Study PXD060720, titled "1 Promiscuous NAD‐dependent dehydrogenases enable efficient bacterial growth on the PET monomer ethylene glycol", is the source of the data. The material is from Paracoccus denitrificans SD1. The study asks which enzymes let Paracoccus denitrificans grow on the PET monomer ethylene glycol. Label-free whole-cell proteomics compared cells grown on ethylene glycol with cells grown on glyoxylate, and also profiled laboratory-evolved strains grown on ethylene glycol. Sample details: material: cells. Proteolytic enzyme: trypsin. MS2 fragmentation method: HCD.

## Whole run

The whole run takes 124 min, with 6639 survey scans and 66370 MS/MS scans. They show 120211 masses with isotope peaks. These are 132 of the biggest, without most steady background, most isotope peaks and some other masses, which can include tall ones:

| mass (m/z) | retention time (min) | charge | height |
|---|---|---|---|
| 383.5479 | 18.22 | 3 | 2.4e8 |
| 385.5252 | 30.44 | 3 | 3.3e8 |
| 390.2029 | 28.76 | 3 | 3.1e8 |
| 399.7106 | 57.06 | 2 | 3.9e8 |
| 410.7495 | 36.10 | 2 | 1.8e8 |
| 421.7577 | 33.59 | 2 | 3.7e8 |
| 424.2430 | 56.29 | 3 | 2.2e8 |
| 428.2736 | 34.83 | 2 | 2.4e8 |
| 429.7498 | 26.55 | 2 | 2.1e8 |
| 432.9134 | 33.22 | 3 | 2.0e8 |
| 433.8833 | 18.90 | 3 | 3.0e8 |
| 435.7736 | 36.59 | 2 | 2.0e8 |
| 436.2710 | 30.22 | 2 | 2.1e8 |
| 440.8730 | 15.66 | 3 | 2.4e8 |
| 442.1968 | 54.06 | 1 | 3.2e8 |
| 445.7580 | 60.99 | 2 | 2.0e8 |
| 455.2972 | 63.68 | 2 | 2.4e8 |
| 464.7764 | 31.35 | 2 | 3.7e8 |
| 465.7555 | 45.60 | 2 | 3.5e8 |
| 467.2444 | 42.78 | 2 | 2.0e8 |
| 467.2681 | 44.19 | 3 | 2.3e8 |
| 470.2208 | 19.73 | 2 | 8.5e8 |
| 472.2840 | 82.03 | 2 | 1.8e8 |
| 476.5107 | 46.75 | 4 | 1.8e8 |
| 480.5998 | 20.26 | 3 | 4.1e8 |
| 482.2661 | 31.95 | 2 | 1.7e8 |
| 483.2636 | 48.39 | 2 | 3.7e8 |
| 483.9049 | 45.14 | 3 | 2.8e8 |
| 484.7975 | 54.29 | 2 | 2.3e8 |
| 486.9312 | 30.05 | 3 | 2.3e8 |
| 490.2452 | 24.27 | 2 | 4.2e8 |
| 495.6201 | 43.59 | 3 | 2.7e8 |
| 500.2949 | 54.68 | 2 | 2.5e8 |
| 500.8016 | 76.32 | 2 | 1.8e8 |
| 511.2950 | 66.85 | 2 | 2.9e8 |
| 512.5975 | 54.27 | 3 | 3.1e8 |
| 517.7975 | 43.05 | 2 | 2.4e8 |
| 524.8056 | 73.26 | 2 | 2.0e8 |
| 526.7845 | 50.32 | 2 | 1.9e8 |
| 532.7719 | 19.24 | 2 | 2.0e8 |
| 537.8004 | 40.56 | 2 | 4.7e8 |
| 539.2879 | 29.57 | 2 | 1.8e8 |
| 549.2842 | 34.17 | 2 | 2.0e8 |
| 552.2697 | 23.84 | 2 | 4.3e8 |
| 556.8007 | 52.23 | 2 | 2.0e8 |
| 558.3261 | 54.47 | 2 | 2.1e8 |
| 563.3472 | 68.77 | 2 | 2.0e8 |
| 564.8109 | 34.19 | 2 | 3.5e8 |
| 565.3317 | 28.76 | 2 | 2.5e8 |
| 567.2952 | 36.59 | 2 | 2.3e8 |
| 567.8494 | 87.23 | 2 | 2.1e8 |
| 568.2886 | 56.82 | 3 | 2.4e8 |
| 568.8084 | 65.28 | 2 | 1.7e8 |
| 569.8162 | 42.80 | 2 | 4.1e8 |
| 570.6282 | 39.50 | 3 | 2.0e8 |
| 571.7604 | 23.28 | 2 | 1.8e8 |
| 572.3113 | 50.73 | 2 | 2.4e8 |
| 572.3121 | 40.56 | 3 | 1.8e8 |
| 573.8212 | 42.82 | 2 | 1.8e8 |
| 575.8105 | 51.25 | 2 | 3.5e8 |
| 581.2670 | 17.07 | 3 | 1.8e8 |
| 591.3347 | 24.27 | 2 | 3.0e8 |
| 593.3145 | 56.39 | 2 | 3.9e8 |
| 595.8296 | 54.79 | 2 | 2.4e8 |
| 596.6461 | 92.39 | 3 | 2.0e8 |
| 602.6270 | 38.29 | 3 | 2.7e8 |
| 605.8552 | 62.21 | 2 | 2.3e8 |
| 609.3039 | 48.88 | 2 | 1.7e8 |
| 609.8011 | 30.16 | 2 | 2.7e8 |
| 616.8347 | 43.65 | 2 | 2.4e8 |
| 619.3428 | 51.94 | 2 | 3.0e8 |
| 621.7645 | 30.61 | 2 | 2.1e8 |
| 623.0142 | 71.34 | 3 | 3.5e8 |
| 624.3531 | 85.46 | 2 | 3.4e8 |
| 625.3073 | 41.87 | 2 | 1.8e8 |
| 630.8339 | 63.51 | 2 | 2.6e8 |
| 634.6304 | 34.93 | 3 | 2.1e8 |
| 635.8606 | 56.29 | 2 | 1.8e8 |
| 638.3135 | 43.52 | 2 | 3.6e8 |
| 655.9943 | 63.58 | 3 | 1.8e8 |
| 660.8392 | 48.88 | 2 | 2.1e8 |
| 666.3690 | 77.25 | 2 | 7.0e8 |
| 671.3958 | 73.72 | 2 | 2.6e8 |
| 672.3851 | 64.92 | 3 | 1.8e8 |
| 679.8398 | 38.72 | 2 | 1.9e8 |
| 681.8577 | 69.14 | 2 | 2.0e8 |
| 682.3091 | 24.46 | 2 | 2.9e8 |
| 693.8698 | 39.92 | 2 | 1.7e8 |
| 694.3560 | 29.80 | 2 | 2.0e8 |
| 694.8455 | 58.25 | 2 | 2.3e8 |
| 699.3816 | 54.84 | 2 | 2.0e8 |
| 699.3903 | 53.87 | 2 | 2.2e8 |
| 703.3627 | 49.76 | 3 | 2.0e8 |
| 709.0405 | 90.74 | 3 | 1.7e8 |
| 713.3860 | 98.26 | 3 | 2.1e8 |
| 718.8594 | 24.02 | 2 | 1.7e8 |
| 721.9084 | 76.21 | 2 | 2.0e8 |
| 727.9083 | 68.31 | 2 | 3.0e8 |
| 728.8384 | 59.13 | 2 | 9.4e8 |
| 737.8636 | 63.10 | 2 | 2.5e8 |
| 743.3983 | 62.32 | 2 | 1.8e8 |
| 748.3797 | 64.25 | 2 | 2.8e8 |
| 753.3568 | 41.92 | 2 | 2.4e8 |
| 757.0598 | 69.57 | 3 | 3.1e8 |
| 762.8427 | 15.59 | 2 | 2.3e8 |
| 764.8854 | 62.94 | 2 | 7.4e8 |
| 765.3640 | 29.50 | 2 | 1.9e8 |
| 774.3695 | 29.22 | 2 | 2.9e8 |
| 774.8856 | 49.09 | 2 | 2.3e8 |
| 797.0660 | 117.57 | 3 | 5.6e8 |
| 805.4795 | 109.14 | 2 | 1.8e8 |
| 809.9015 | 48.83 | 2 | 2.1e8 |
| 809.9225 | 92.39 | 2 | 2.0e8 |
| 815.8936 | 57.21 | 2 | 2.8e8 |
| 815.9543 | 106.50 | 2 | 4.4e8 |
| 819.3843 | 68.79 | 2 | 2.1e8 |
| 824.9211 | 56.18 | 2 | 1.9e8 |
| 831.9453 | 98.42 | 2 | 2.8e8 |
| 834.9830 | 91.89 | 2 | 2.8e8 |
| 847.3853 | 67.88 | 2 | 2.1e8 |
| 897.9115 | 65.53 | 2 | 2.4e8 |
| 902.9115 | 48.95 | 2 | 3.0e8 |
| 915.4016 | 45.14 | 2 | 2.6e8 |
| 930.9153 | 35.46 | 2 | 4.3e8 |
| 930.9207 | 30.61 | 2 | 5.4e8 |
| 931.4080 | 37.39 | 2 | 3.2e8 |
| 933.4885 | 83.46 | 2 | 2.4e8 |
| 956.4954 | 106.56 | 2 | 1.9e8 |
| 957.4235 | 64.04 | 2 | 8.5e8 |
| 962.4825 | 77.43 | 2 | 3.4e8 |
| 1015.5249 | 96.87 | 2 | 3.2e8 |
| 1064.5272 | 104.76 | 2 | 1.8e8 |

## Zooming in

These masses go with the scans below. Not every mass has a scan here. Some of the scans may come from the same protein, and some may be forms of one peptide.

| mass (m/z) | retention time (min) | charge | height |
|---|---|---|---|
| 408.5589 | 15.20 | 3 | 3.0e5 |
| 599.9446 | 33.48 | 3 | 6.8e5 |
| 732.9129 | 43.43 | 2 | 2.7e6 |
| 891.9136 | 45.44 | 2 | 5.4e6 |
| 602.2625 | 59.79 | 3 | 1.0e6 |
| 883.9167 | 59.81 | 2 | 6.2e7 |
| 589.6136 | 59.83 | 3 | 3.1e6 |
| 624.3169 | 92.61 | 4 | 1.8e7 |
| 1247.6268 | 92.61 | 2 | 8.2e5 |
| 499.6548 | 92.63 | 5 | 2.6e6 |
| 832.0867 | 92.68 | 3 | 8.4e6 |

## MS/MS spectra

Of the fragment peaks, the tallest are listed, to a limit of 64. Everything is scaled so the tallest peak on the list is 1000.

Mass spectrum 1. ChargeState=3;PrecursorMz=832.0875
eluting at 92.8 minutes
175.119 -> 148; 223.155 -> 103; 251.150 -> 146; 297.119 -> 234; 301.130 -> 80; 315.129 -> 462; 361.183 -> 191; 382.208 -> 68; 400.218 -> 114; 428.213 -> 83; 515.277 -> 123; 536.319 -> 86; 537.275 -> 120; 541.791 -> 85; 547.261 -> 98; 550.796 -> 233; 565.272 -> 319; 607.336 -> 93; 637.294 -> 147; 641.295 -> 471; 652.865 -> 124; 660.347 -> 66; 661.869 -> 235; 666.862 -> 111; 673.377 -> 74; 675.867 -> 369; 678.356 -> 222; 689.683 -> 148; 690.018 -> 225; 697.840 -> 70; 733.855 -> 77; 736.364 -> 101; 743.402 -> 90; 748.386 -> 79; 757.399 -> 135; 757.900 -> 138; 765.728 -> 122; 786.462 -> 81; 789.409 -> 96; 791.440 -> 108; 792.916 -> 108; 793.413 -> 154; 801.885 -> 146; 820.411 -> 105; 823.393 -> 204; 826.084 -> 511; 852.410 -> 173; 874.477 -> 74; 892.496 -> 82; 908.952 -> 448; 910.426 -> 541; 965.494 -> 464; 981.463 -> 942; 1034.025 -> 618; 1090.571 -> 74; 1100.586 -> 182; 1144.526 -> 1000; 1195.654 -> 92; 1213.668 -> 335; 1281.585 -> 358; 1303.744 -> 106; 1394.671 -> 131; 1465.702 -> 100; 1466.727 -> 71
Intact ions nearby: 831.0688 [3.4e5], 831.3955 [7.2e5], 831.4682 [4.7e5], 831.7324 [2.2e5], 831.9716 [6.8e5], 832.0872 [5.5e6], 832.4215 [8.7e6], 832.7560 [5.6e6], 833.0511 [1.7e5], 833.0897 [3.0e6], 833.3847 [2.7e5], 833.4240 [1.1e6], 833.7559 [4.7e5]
Peak identities: 1144.526: y10, 981.463: y9, 1034.025: y18^2, 910.426: y8, 826.084: prec-H2O^3, 641.295: y11^2, 965.494: y17^2, 315.129: b3, 908.952: y16^2, 675.867: b12^2, 1281.585: y11, 1213.668: b11, 565.272: b5, 297.119: b3-H2O, 550.796: b10^2, 678.356: b6, 823.393: y7, 361.183: y3, 1100.586: b10, 852.410: y15^2, 793.413: b14^2 13C, 175.119: y1, 637.294: y5, 801.885: y14^2, 251.150: IH internal, 757.900: b13^2 13C, 757.399: b13^2, 1394.671: y12, 515.277: b9^2, 537.275: a5, 400.218: a4, 666.862: b12-H2O^2, 792.916: b14^2, 791.440: b7, 223.155: IH-CO internal, 736.364: y6, 1465.702: y13, 547.261: b5-H2O, 607.336: b11^2, 1195.654: b11-H2O, 541.791: b10-H2O^2, 428.213: b4, 892.496: b8, 301.130: HY internal, 748.386: b13-H2O^2, 874.477: b8-H2O, 1090.571: y19^2, 697.840: y12^2, 660.347: b6-H2O
Ranking: {"EANIHILTHALHYASSVFEGER": "99%"}

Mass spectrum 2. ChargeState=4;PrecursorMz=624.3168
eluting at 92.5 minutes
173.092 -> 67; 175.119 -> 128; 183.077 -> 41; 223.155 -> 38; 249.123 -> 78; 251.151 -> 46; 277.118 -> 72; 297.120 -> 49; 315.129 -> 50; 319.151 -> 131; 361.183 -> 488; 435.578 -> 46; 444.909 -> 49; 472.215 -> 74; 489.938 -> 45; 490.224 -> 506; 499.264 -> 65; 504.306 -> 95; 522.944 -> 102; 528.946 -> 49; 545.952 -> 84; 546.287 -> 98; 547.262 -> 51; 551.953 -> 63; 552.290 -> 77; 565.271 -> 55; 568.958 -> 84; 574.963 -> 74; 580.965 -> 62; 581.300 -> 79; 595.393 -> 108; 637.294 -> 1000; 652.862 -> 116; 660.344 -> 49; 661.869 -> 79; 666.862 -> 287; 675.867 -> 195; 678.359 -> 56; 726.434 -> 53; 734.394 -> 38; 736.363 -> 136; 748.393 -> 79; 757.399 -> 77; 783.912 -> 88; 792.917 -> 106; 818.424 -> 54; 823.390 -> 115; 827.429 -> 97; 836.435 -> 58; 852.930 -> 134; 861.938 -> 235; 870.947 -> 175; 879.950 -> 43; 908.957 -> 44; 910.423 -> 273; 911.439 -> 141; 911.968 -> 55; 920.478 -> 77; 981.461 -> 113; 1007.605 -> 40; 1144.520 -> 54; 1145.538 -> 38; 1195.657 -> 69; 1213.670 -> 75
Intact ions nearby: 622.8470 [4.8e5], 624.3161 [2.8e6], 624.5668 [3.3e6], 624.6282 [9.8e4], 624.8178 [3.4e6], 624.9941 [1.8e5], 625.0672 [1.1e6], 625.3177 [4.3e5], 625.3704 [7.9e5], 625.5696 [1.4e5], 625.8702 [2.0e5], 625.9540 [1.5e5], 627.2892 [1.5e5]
Same neutral mass as scan 1, in a different charge state and at about the same time. Shared peaks include that scan's y3, y5, y6, y7, y8, y9, y10 and y16^2.
Peak identities: 637.294: y5, 490.224: y4, 361.183: y3, 666.862: b12-H2O^2, 910.423: y8, 675.867: b12^2, 870.947: b16-H2O^2, 736.363: y6, 319.151: y5^2, 175.119: y1, 823.390: y7, 981.461: y9, 792.917: b14^2, 827.429: b15-H2O^2, 783.912: b14-H2O^2, 748.393: b13-H2O^2, 249.123: FE-CO internal, 757.399: b13^2, 920.478: b17-H2O^2, 1213.670: b11, 472.215: y4-H2O, 277.118: FE internal, 1195.657: b11-H2O, 173.092: a2, 836.435: b15^2, 678.359: b6, 565.271: b5, 1144.520: y10, 547.262: b5-H2O, 315.129: b3, 660.344: b6-H2O, 528.946: b14^3, 297.120: b3-H2O, 251.151: IH internal, 908.957: y16^2, 879.950: b16^2, 183.077: b2-H2O, 223.155: IH-CO internal
Ranking: {"EANIHILTHALHYASSVFEGER": "99%"}

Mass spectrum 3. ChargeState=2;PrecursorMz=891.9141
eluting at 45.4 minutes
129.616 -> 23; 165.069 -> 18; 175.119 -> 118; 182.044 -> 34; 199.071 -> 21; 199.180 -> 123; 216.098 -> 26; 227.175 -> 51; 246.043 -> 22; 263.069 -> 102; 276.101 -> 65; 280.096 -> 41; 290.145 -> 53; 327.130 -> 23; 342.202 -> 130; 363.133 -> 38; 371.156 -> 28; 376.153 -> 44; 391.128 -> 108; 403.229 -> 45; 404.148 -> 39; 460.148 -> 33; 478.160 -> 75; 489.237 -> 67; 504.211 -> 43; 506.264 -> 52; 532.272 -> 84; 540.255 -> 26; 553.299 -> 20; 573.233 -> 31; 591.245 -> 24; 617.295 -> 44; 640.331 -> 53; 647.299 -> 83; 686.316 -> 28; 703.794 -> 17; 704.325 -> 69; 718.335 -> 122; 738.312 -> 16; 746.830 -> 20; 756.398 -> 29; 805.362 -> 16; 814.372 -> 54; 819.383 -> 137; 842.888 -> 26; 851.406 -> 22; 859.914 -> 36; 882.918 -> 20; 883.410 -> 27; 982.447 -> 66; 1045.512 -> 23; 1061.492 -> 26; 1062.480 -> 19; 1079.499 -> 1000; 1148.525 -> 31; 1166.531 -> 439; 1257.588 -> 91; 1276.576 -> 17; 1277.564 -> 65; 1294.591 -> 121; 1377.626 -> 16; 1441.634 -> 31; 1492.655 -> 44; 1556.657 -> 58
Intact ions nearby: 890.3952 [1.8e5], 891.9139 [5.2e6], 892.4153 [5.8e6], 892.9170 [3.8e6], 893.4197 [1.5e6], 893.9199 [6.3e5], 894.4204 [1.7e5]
Peak identities: 1079.499: y9, 1166.531: y10, 819.383: y7, 342.202: b3, 199.180: a2, 718.335: y6, 1294.591: y11, 175.119: y1, 391.128: DM(ox)Q internal, 263.069: DM(ox) internal, 532.272: y4, 647.299: y5, 478.160: DM(ox)QS internal, 704.325: b6, 489.237: b4, 982.447: y8, 1277.564: y11-NH3, 276.101: M(ox)Q internal, 1556.657: y13, 290.145: y2, 640.331: b6-CH4SO, 227.175: b2, 403.229: y3, 376.153: LDM(ox) internal, 617.295: b5, 1492.655: y13-CH4SO, 504.211: LDM(ox)Q internal, 363.133: M(ox)QS internal, 859.914: prec-CH4SO^2, 1148.525: y10-H2O, 1441.634: y12, 686.316: b6-H2O, 216.098: QS internal, 1061.492: y9-H2O, 540.255: y9^2, 553.299: b5-CH4SO, 1062.480: y9-NH3, 1276.576: y11-H2O, 1377.626: y12-CH4SO
Ranking: {"LLDM(ox)QSPYTADEIDR": "99%"}

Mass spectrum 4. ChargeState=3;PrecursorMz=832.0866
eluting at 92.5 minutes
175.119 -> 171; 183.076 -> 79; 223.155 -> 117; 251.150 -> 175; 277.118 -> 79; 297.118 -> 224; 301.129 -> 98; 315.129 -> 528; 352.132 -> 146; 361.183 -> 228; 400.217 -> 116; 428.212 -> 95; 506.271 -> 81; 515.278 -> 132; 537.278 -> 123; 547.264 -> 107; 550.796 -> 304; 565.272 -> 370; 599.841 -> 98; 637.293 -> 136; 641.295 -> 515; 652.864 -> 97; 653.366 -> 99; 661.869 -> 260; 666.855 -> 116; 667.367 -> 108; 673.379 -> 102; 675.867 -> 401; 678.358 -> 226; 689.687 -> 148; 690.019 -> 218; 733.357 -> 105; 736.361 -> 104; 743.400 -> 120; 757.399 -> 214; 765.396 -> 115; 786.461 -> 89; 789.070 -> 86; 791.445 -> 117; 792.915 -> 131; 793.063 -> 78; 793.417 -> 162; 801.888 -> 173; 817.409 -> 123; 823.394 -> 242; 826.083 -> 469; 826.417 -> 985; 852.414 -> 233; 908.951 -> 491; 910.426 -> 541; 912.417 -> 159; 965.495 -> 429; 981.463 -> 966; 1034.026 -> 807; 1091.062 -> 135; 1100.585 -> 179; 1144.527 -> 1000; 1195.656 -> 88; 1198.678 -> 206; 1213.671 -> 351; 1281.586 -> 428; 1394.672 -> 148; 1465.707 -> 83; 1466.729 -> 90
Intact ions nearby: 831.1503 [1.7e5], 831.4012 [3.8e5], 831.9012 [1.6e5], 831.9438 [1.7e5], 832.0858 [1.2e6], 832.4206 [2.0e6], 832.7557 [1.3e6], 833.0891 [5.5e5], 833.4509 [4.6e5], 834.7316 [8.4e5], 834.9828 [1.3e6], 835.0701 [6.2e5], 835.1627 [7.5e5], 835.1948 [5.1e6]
Same neutral mass as scan 2, in a different charge state and at about the same time. The peaks in common include that scan's y3, y5, y6, y7, y8, y9, y10 and y16^2.
Peak identities: 1144.527: y10, 826.417: prec-NH3^3, 981.463: y9, 1034.026: y18^2, 910.426: y8, 315.129: b3, 641.295: y11^2, 908.951: y16^2, 826.083: prec-H2O^3, 965.495: y17^2, 1281.586: y11, 675.867: b12^2, 565.272: b5, 1213.671: b11, 550.796: b10^2, 823.394: y7, 852.414: y15^2, 361.183: y3, 678.358: b6, 297.118: b3-H2O, 757.399: b13^2, 1100.585: b10, 251.150: IH internal, 801.888: y14^2, 175.119: y1, 793.417: b14^2 13C, 1394.672: y12, 637.293: y5, 515.278: b9^2, 792.915: b14^2, 537.278: a5, 223.155: IH-CO internal, 791.445: b7, 400.217: a4, 666.855: b12-H2O^2, 765.396: y20^3, 547.264: b5-H2O, 733.357: y13^2, 736.361: y6, 301.129: HY internal, 428.212: b4, 1195.656: b11-H2O, 789.070: y21^3, 1465.707: y13, 506.271: b9-H2O^2, 183.076: b2-H2O, 277.118: FE internal
Ranking: {"EANIHILTHALHYASSVFEGER": "99%"}

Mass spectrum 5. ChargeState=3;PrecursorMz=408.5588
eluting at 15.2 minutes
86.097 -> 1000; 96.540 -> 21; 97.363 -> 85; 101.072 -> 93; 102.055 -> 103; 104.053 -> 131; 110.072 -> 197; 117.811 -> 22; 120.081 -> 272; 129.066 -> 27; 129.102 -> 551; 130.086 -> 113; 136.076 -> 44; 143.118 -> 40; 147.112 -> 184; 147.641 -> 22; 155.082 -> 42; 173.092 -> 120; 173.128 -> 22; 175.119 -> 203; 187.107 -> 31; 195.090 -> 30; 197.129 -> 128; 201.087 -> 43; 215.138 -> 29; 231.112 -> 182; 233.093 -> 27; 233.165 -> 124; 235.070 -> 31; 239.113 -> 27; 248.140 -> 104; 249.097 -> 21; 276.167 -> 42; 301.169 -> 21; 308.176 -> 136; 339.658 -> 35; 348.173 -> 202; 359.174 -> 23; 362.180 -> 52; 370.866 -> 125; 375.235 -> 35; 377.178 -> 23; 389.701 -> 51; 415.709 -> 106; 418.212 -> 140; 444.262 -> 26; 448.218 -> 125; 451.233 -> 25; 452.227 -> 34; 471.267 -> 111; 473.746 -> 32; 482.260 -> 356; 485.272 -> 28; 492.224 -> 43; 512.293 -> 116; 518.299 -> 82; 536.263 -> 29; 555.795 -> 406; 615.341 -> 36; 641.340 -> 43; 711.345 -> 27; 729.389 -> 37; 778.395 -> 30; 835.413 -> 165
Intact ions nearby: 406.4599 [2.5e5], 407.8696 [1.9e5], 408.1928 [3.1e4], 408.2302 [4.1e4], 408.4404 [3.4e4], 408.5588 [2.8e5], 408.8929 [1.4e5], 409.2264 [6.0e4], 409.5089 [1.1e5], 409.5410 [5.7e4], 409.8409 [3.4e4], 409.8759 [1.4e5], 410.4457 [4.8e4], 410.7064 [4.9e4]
Peak identities: 86.097: imm. L/I, 555.795: y9^2, 482.260: y8^2, 120.081: imm. F, 175.119: y1, 110.072: imm. H, 835.413: y7, 418.212: y7^2, 370.866: y9^3, 233.165: a2, 512.293: y4, 248.140: y4-NH3^2, 102.055: imm. E, 389.701: y6^2, 641.340: y5, 375.235: y3, 452.227: KGHE internal, 473.746: y8-NH3^2, 778.395: y6, 195.090: GH internal
Ranking: {"IFKGHEHSLR": "99%"}

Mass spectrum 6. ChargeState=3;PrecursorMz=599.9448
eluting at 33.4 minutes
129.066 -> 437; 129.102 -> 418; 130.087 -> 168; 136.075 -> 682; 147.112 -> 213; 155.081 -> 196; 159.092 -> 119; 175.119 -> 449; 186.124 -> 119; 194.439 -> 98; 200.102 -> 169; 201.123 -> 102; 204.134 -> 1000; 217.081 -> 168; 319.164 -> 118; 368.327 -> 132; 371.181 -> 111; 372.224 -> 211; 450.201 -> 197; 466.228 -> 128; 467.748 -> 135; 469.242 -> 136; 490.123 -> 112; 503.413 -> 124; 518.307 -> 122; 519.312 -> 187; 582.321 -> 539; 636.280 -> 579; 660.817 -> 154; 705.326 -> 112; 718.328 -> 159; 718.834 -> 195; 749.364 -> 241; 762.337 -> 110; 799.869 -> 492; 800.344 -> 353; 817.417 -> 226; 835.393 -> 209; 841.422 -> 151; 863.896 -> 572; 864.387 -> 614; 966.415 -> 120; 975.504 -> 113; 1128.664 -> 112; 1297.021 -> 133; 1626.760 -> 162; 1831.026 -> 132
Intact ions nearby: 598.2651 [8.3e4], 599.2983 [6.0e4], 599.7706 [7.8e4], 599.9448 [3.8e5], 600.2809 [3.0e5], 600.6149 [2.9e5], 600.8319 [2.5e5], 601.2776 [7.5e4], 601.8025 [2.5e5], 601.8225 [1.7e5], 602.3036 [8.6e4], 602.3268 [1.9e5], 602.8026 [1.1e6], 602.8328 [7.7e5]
Peak identities: 204.134: y2, 136.075: imm. Y, 636.280: y5, 863.896: y15^2, 799.869: y13^2, 129.066: b2, 129.102: y1-H2O, 749.364: y6, 147.112: y1, 450.201: y4, 718.834: y12^2 13C, 200.102: b3, 130.087: y1-NH3, 718.328: y12^2, 660.817: y11^2, 467.748: y8^2, 186.124: y2-H2O, 159.092: imm. W, 319.164: y3
Ranking: {"AGAYDDRDGKIWMDGK": "99%"}

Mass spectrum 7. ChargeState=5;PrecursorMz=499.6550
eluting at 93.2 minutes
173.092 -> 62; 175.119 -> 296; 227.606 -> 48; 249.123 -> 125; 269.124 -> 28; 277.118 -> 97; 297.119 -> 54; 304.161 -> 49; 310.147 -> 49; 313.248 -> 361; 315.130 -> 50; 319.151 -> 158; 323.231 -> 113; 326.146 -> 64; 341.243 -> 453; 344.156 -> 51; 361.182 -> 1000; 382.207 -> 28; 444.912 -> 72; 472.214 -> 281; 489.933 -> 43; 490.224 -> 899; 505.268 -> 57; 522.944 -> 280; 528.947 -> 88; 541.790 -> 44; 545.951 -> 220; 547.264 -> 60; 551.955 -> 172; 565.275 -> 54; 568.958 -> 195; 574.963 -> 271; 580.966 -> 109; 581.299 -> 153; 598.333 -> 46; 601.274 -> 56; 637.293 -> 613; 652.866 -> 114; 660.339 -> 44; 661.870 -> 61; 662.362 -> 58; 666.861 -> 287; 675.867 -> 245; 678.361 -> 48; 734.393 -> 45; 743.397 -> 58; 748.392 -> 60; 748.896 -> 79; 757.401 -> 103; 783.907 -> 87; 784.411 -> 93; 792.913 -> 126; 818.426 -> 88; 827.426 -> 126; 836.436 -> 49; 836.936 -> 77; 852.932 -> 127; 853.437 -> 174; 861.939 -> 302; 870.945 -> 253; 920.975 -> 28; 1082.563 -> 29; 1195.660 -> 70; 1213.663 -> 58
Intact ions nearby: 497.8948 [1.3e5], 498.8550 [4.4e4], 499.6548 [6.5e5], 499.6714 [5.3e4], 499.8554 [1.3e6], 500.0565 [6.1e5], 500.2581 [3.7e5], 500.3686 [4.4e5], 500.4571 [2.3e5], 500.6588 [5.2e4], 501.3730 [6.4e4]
Same neutral mass as scan 2, at another charge. Shared peaks include scan 2's b14^2, b14^3, b15^2, y1, y3, y4, y5 and y5^2.
Peak identities: 361.182: y3, 490.224: y4, 637.293: y5, 175.119: y1, 666.861: b12-H2O^2, 472.214: y4-H2O, 870.945: b16-H2O^2, 675.867: b12^2, 319.151: y5^2, 827.426: b15-H2O^2, 792.913: b14^2, 249.123: FE-CO internal, 757.401: b13^2, 277.118: FE internal, 784.411: b14-NH3^2, 528.947: b14^3, 783.907: b14-H2O^2, 748.896: b13-H2O^2 13C, 836.936: b15^2 13C, 1195.660: b11-H2O, 173.092: a2, 748.392: b13-H2O^2, 547.264: b5-H2O, 1213.663: b11, 505.268: b13^3, 565.275: b5, 297.119: b3-H2O, 344.156: y3-NH3, 315.130: b3, 836.436: b15^2, 304.161: y2, 310.147: y5-H2O^2, 678.361: b6, 598.333: b11-H2O^2, 541.790: b10-H2O^2, 920.975: b17-NH3^2
Ranking: {"EANIHILTHALHYASSVFEGER": "99%"}

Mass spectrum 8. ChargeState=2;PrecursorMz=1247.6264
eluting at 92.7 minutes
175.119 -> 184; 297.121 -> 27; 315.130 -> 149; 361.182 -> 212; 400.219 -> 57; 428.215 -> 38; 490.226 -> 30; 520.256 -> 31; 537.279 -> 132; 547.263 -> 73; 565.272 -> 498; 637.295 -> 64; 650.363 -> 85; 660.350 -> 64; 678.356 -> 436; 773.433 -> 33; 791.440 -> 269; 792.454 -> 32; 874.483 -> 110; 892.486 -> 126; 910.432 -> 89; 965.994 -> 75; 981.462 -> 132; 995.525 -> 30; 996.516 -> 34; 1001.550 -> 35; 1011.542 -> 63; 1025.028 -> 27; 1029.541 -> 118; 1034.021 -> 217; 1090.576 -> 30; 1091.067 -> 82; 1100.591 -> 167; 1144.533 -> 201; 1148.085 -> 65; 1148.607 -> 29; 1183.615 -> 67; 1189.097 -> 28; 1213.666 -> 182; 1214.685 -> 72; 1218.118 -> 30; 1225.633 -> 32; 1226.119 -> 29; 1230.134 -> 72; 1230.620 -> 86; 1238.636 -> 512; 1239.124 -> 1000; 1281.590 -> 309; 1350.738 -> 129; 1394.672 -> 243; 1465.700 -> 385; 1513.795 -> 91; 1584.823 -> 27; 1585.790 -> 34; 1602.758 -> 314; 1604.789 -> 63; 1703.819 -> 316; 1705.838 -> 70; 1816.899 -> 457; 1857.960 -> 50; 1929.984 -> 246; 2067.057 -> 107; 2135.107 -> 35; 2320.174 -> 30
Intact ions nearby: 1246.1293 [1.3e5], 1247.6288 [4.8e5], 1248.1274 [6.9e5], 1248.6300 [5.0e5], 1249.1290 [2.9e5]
Same neutral mass as scan 2, at another charge and at about the same time. The peaks in common include that scan's b11, y1, y3, y4, y5, y8, y9 and y10.
Peak identities: 1239.124: prec-NH3^2, 1238.636: prec-H2O^2, 565.272: b5, 1816.899: y16, 678.356: b6, 1465.700: y13, 1703.819: y15, 1602.758: y14, 1281.590: y11, 791.440: b7, 1929.984: y17, 1394.672: y12, 1034.021: y18^2, 361.182: y3, 1144.533: y10, 175.119: y1, 1213.666: b11, 1100.591: b10, 315.130: b3, 537.279: a5, 981.462: y9, 1350.738: b12, 892.486: b8, 1029.541: b9, 874.483: b8-H2O, 2067.057: y18, 1513.795: b13, 910.432: y8, 650.363: a6, 547.263: b5-H2O, 660.350: b6-H2O, 637.295: y5, 1011.542: b9-H2O, 400.219: a4, 1857.960: b17, 428.215: b4, 1001.550: a9, 773.433: b7-H2O, 2320.174: b21, 1090.576: y19^2, 490.226: y4, 1584.823: b14, 1025.028: y18-H2O^2, 297.121: b3-H2O
Ranking: {"EANIHILTHALHYASSVFEGER": "99%"}

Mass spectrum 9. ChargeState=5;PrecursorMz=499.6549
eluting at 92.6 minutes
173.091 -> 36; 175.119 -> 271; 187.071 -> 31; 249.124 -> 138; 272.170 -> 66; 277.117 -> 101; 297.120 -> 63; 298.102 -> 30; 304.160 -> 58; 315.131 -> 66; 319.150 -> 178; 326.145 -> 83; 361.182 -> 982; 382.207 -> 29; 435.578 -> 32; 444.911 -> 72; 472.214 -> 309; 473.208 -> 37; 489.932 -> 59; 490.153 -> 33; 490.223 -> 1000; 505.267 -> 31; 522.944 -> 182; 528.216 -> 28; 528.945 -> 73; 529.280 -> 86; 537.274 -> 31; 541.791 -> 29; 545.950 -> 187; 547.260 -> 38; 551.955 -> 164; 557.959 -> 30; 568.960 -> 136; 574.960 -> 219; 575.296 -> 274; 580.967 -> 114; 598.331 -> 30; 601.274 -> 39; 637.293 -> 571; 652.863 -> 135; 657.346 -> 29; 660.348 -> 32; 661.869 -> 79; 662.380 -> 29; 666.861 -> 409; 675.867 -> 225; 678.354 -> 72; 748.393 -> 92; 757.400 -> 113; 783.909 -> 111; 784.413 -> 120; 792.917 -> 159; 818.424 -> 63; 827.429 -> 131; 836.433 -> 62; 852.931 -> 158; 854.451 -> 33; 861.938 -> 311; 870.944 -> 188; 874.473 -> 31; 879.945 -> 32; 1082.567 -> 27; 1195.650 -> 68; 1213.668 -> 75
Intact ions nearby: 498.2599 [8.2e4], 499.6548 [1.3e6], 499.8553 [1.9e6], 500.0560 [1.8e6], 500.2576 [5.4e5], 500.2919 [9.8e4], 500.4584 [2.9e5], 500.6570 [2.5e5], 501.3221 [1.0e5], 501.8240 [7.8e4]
Same neutral mass as scan 2, in a different charge state and at about the same time. The peaks in common include scan 2's b14^3, b15^2, b16^2, y1, y3, y4, y5 and y5^2.
Peak identities: 490.223: y4, 361.182: y3, 637.293: y5, 666.861: b12-H2O^2, 472.214: y4-H2O, 175.119: y1, 675.867: b12^2, 870.944: b16-H2O^2, 319.150: y5^2, 792.917: b14^2, 249.124: FE-CO internal, 827.429: b15-H2O^2, 784.413: b14-H2O^2 13C, 757.400: b13^2, 783.909: b14-H2O^2, 277.117: FE internal, 748.393: b13-H2O^2, 529.280: b14^3 13C, 1213.668: b11, 528.945: b14^3, 678.354: b6, 1195.650: b11-H2O, 315.131: b3, 297.120: b3-H2O, 836.433: b15^2, 304.160: y2, 547.260: b5-H2O, 173.091: a2, 879.945: b16^2, 660.348: b6-H2O, 505.267: b13^3, 187.071: EG internal, 874.473: b8-H2O, 598.331: b11-H2O^2, 557.959: b15^3, 298.102: b3-NH3, 541.791: b10-H2O^2, 1082.567: b10-H2O
Ranking: {"EANIHILTHALHYASSVFEGER": "99%"}

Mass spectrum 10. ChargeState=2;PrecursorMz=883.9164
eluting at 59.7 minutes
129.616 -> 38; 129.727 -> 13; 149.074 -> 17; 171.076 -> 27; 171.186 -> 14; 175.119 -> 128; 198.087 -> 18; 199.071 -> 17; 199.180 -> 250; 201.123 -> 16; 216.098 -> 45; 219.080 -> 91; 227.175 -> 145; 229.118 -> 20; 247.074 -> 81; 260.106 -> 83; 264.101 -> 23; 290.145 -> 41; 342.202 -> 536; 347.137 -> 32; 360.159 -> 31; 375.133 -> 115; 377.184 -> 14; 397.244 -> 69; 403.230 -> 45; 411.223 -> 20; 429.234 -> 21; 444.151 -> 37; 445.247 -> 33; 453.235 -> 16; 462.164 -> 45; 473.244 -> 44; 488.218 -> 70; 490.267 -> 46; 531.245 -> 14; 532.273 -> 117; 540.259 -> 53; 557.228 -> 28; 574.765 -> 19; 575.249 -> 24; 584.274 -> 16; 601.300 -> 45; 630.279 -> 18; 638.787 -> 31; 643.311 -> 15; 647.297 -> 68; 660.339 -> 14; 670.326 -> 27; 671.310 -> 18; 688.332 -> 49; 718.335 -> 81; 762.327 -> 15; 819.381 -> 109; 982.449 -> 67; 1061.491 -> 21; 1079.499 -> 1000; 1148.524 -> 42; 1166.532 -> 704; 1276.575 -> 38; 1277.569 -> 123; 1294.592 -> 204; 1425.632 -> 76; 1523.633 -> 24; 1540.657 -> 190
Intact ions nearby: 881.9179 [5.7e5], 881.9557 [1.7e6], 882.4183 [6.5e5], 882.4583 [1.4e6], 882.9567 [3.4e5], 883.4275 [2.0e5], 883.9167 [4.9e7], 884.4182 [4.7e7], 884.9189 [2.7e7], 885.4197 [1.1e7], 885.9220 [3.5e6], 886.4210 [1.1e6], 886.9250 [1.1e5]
Relative to scan 3, the neutral mass is about 16.00 Da lighter. Shared peaks include scan 3's y5, y6, y7, y8, y9, y9^2, y10 and y11. Moved by the same mass: scan 3's b4 to 473.244, b5 to 601.300, b6 to 688.332, y12 to 1425.632, y13 to 1540.657.
Peak identities: 1079.499: y9, 1166.532: y10, 342.202: b3, 199.180: a2, 1294.592: y11, 1540.657: y13, 227.175: b2, 175.119: y1, 1277.569: y11-NH3, 532.273: y4, 375.133: DMQ internal, 819.381: y7, 219.080: DM-CO internal, 260.106: MQ internal, 247.074: DM internal, 718.335: y6, 1425.632: y12, 488.218: LDMQ internal, 647.297: y5, 982.449: y8, 540.259: y9^2, 688.332: b6, 403.230: y3, 462.164: DMQS internal, 601.300: b5, 216.098: QS internal, 473.244: b4, 1148.524: y10-H2O, 290.145: y2, 1276.575: y11-H2O, 445.247: a4, 347.137: MQS internal, 360.159: LDM internal, 638.787: y11-H2O^2, 670.326: b6-H2O, 1523.633: y13-NH3, 1061.491: y9-H2O, 229.118: LD internal, 574.765: y10-H2O^2, 671.310: b6-NH3, 198.087: QS-H2O internal, 584.274: b5-NH3, 201.123: LD-CO internal, 762.327: y13-NH3^2, 531.245: y9-H2O^2, 660.339: a6
Ranking: {"LLDMQSPYTADEIDR": "99%"}

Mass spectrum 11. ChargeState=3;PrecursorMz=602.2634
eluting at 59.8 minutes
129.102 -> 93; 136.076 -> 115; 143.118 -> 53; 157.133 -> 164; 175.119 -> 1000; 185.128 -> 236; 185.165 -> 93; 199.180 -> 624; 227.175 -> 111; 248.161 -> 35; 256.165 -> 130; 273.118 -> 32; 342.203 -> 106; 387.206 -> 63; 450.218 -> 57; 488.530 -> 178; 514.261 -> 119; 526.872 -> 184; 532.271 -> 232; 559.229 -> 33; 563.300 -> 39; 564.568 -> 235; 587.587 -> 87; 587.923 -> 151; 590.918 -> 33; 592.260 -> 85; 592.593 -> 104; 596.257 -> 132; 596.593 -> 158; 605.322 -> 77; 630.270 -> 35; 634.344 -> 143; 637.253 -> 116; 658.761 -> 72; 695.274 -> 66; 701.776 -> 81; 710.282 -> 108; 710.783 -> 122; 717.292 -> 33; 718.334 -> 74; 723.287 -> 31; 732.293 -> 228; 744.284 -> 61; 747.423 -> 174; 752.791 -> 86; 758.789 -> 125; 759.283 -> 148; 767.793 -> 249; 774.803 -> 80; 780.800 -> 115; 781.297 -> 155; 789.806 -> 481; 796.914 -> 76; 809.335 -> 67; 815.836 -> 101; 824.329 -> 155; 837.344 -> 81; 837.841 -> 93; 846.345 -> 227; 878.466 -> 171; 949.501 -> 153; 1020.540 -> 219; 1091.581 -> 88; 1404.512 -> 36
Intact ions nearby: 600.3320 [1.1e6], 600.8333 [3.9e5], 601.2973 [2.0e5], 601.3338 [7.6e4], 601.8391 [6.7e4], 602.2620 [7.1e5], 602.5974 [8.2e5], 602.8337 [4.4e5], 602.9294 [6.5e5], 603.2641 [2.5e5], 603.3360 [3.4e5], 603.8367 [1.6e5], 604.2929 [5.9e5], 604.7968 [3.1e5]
Peak identities: 175.119: y1, 199.180: a2, 789.806: y13^2, 564.568: y14^3, 532.271: y4, 732.293: y12^2, 846.345: y14^2, 526.872: y13^3, 488.530: y12^3, 596.593: prec-NH3^3, 781.297: y13-NH3^2, 596.257: prec-H2O^3, 514.261: y4-H2O, 780.800: y13-H2O^2, 136.076: imm. Y, 227.175: b2, 342.203: b3, 837.841: y14-NH3^2, 837.344: y14-H2O^2, 559.229: y9^2, 273.118: y2-NH3, 723.287: y12-H2O^2
Ranking: {"LLDMQSPYTADEIDR plus a calcium ion in place of two protons (+37.947 Da), site not determined": "40%"}

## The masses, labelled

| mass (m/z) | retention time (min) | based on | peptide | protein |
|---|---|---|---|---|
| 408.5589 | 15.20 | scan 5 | IFKGHEHSLR | ilvE |
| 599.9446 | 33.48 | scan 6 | AGAYDDRDGKIWMDGK | ilvE |
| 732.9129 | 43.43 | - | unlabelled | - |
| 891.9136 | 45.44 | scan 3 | LLDM(ox)QSPYTADEIDR | ilvE |
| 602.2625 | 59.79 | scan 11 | LLDMQSPYTADEIDR with a calcium ion in place of two protons (+37.947 Da) (unlocalised) (only a guess) | ilvE, if the peptide is right |
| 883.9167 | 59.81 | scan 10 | LLDMQSPYTADEIDR | ilvE |
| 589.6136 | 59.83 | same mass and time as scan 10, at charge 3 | LLDMQSPYTADEIDR | ilvE |
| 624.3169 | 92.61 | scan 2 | EANIHILTHALHYASSVFEGER | ilvE |
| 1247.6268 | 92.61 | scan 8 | EANIHILTHALHYASSVFEGER | ilvE |
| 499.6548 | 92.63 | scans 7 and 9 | EANIHILTHALHYASSVFEGER | ilvE |
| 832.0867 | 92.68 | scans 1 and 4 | EANIHILTHALHYASSVFEGER | ilvE |

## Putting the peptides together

- Scans 1, 2, 3, 4, 5, 6, 7, 8, 9 and 10: 4 peptides of Branched-chain-amino-acid aminotransferase (ilvE, A1B595). These scans cover residues 2-17, 23-44, 50-59 and 66-80 of its 289 residues. Scan 11 may belong here too.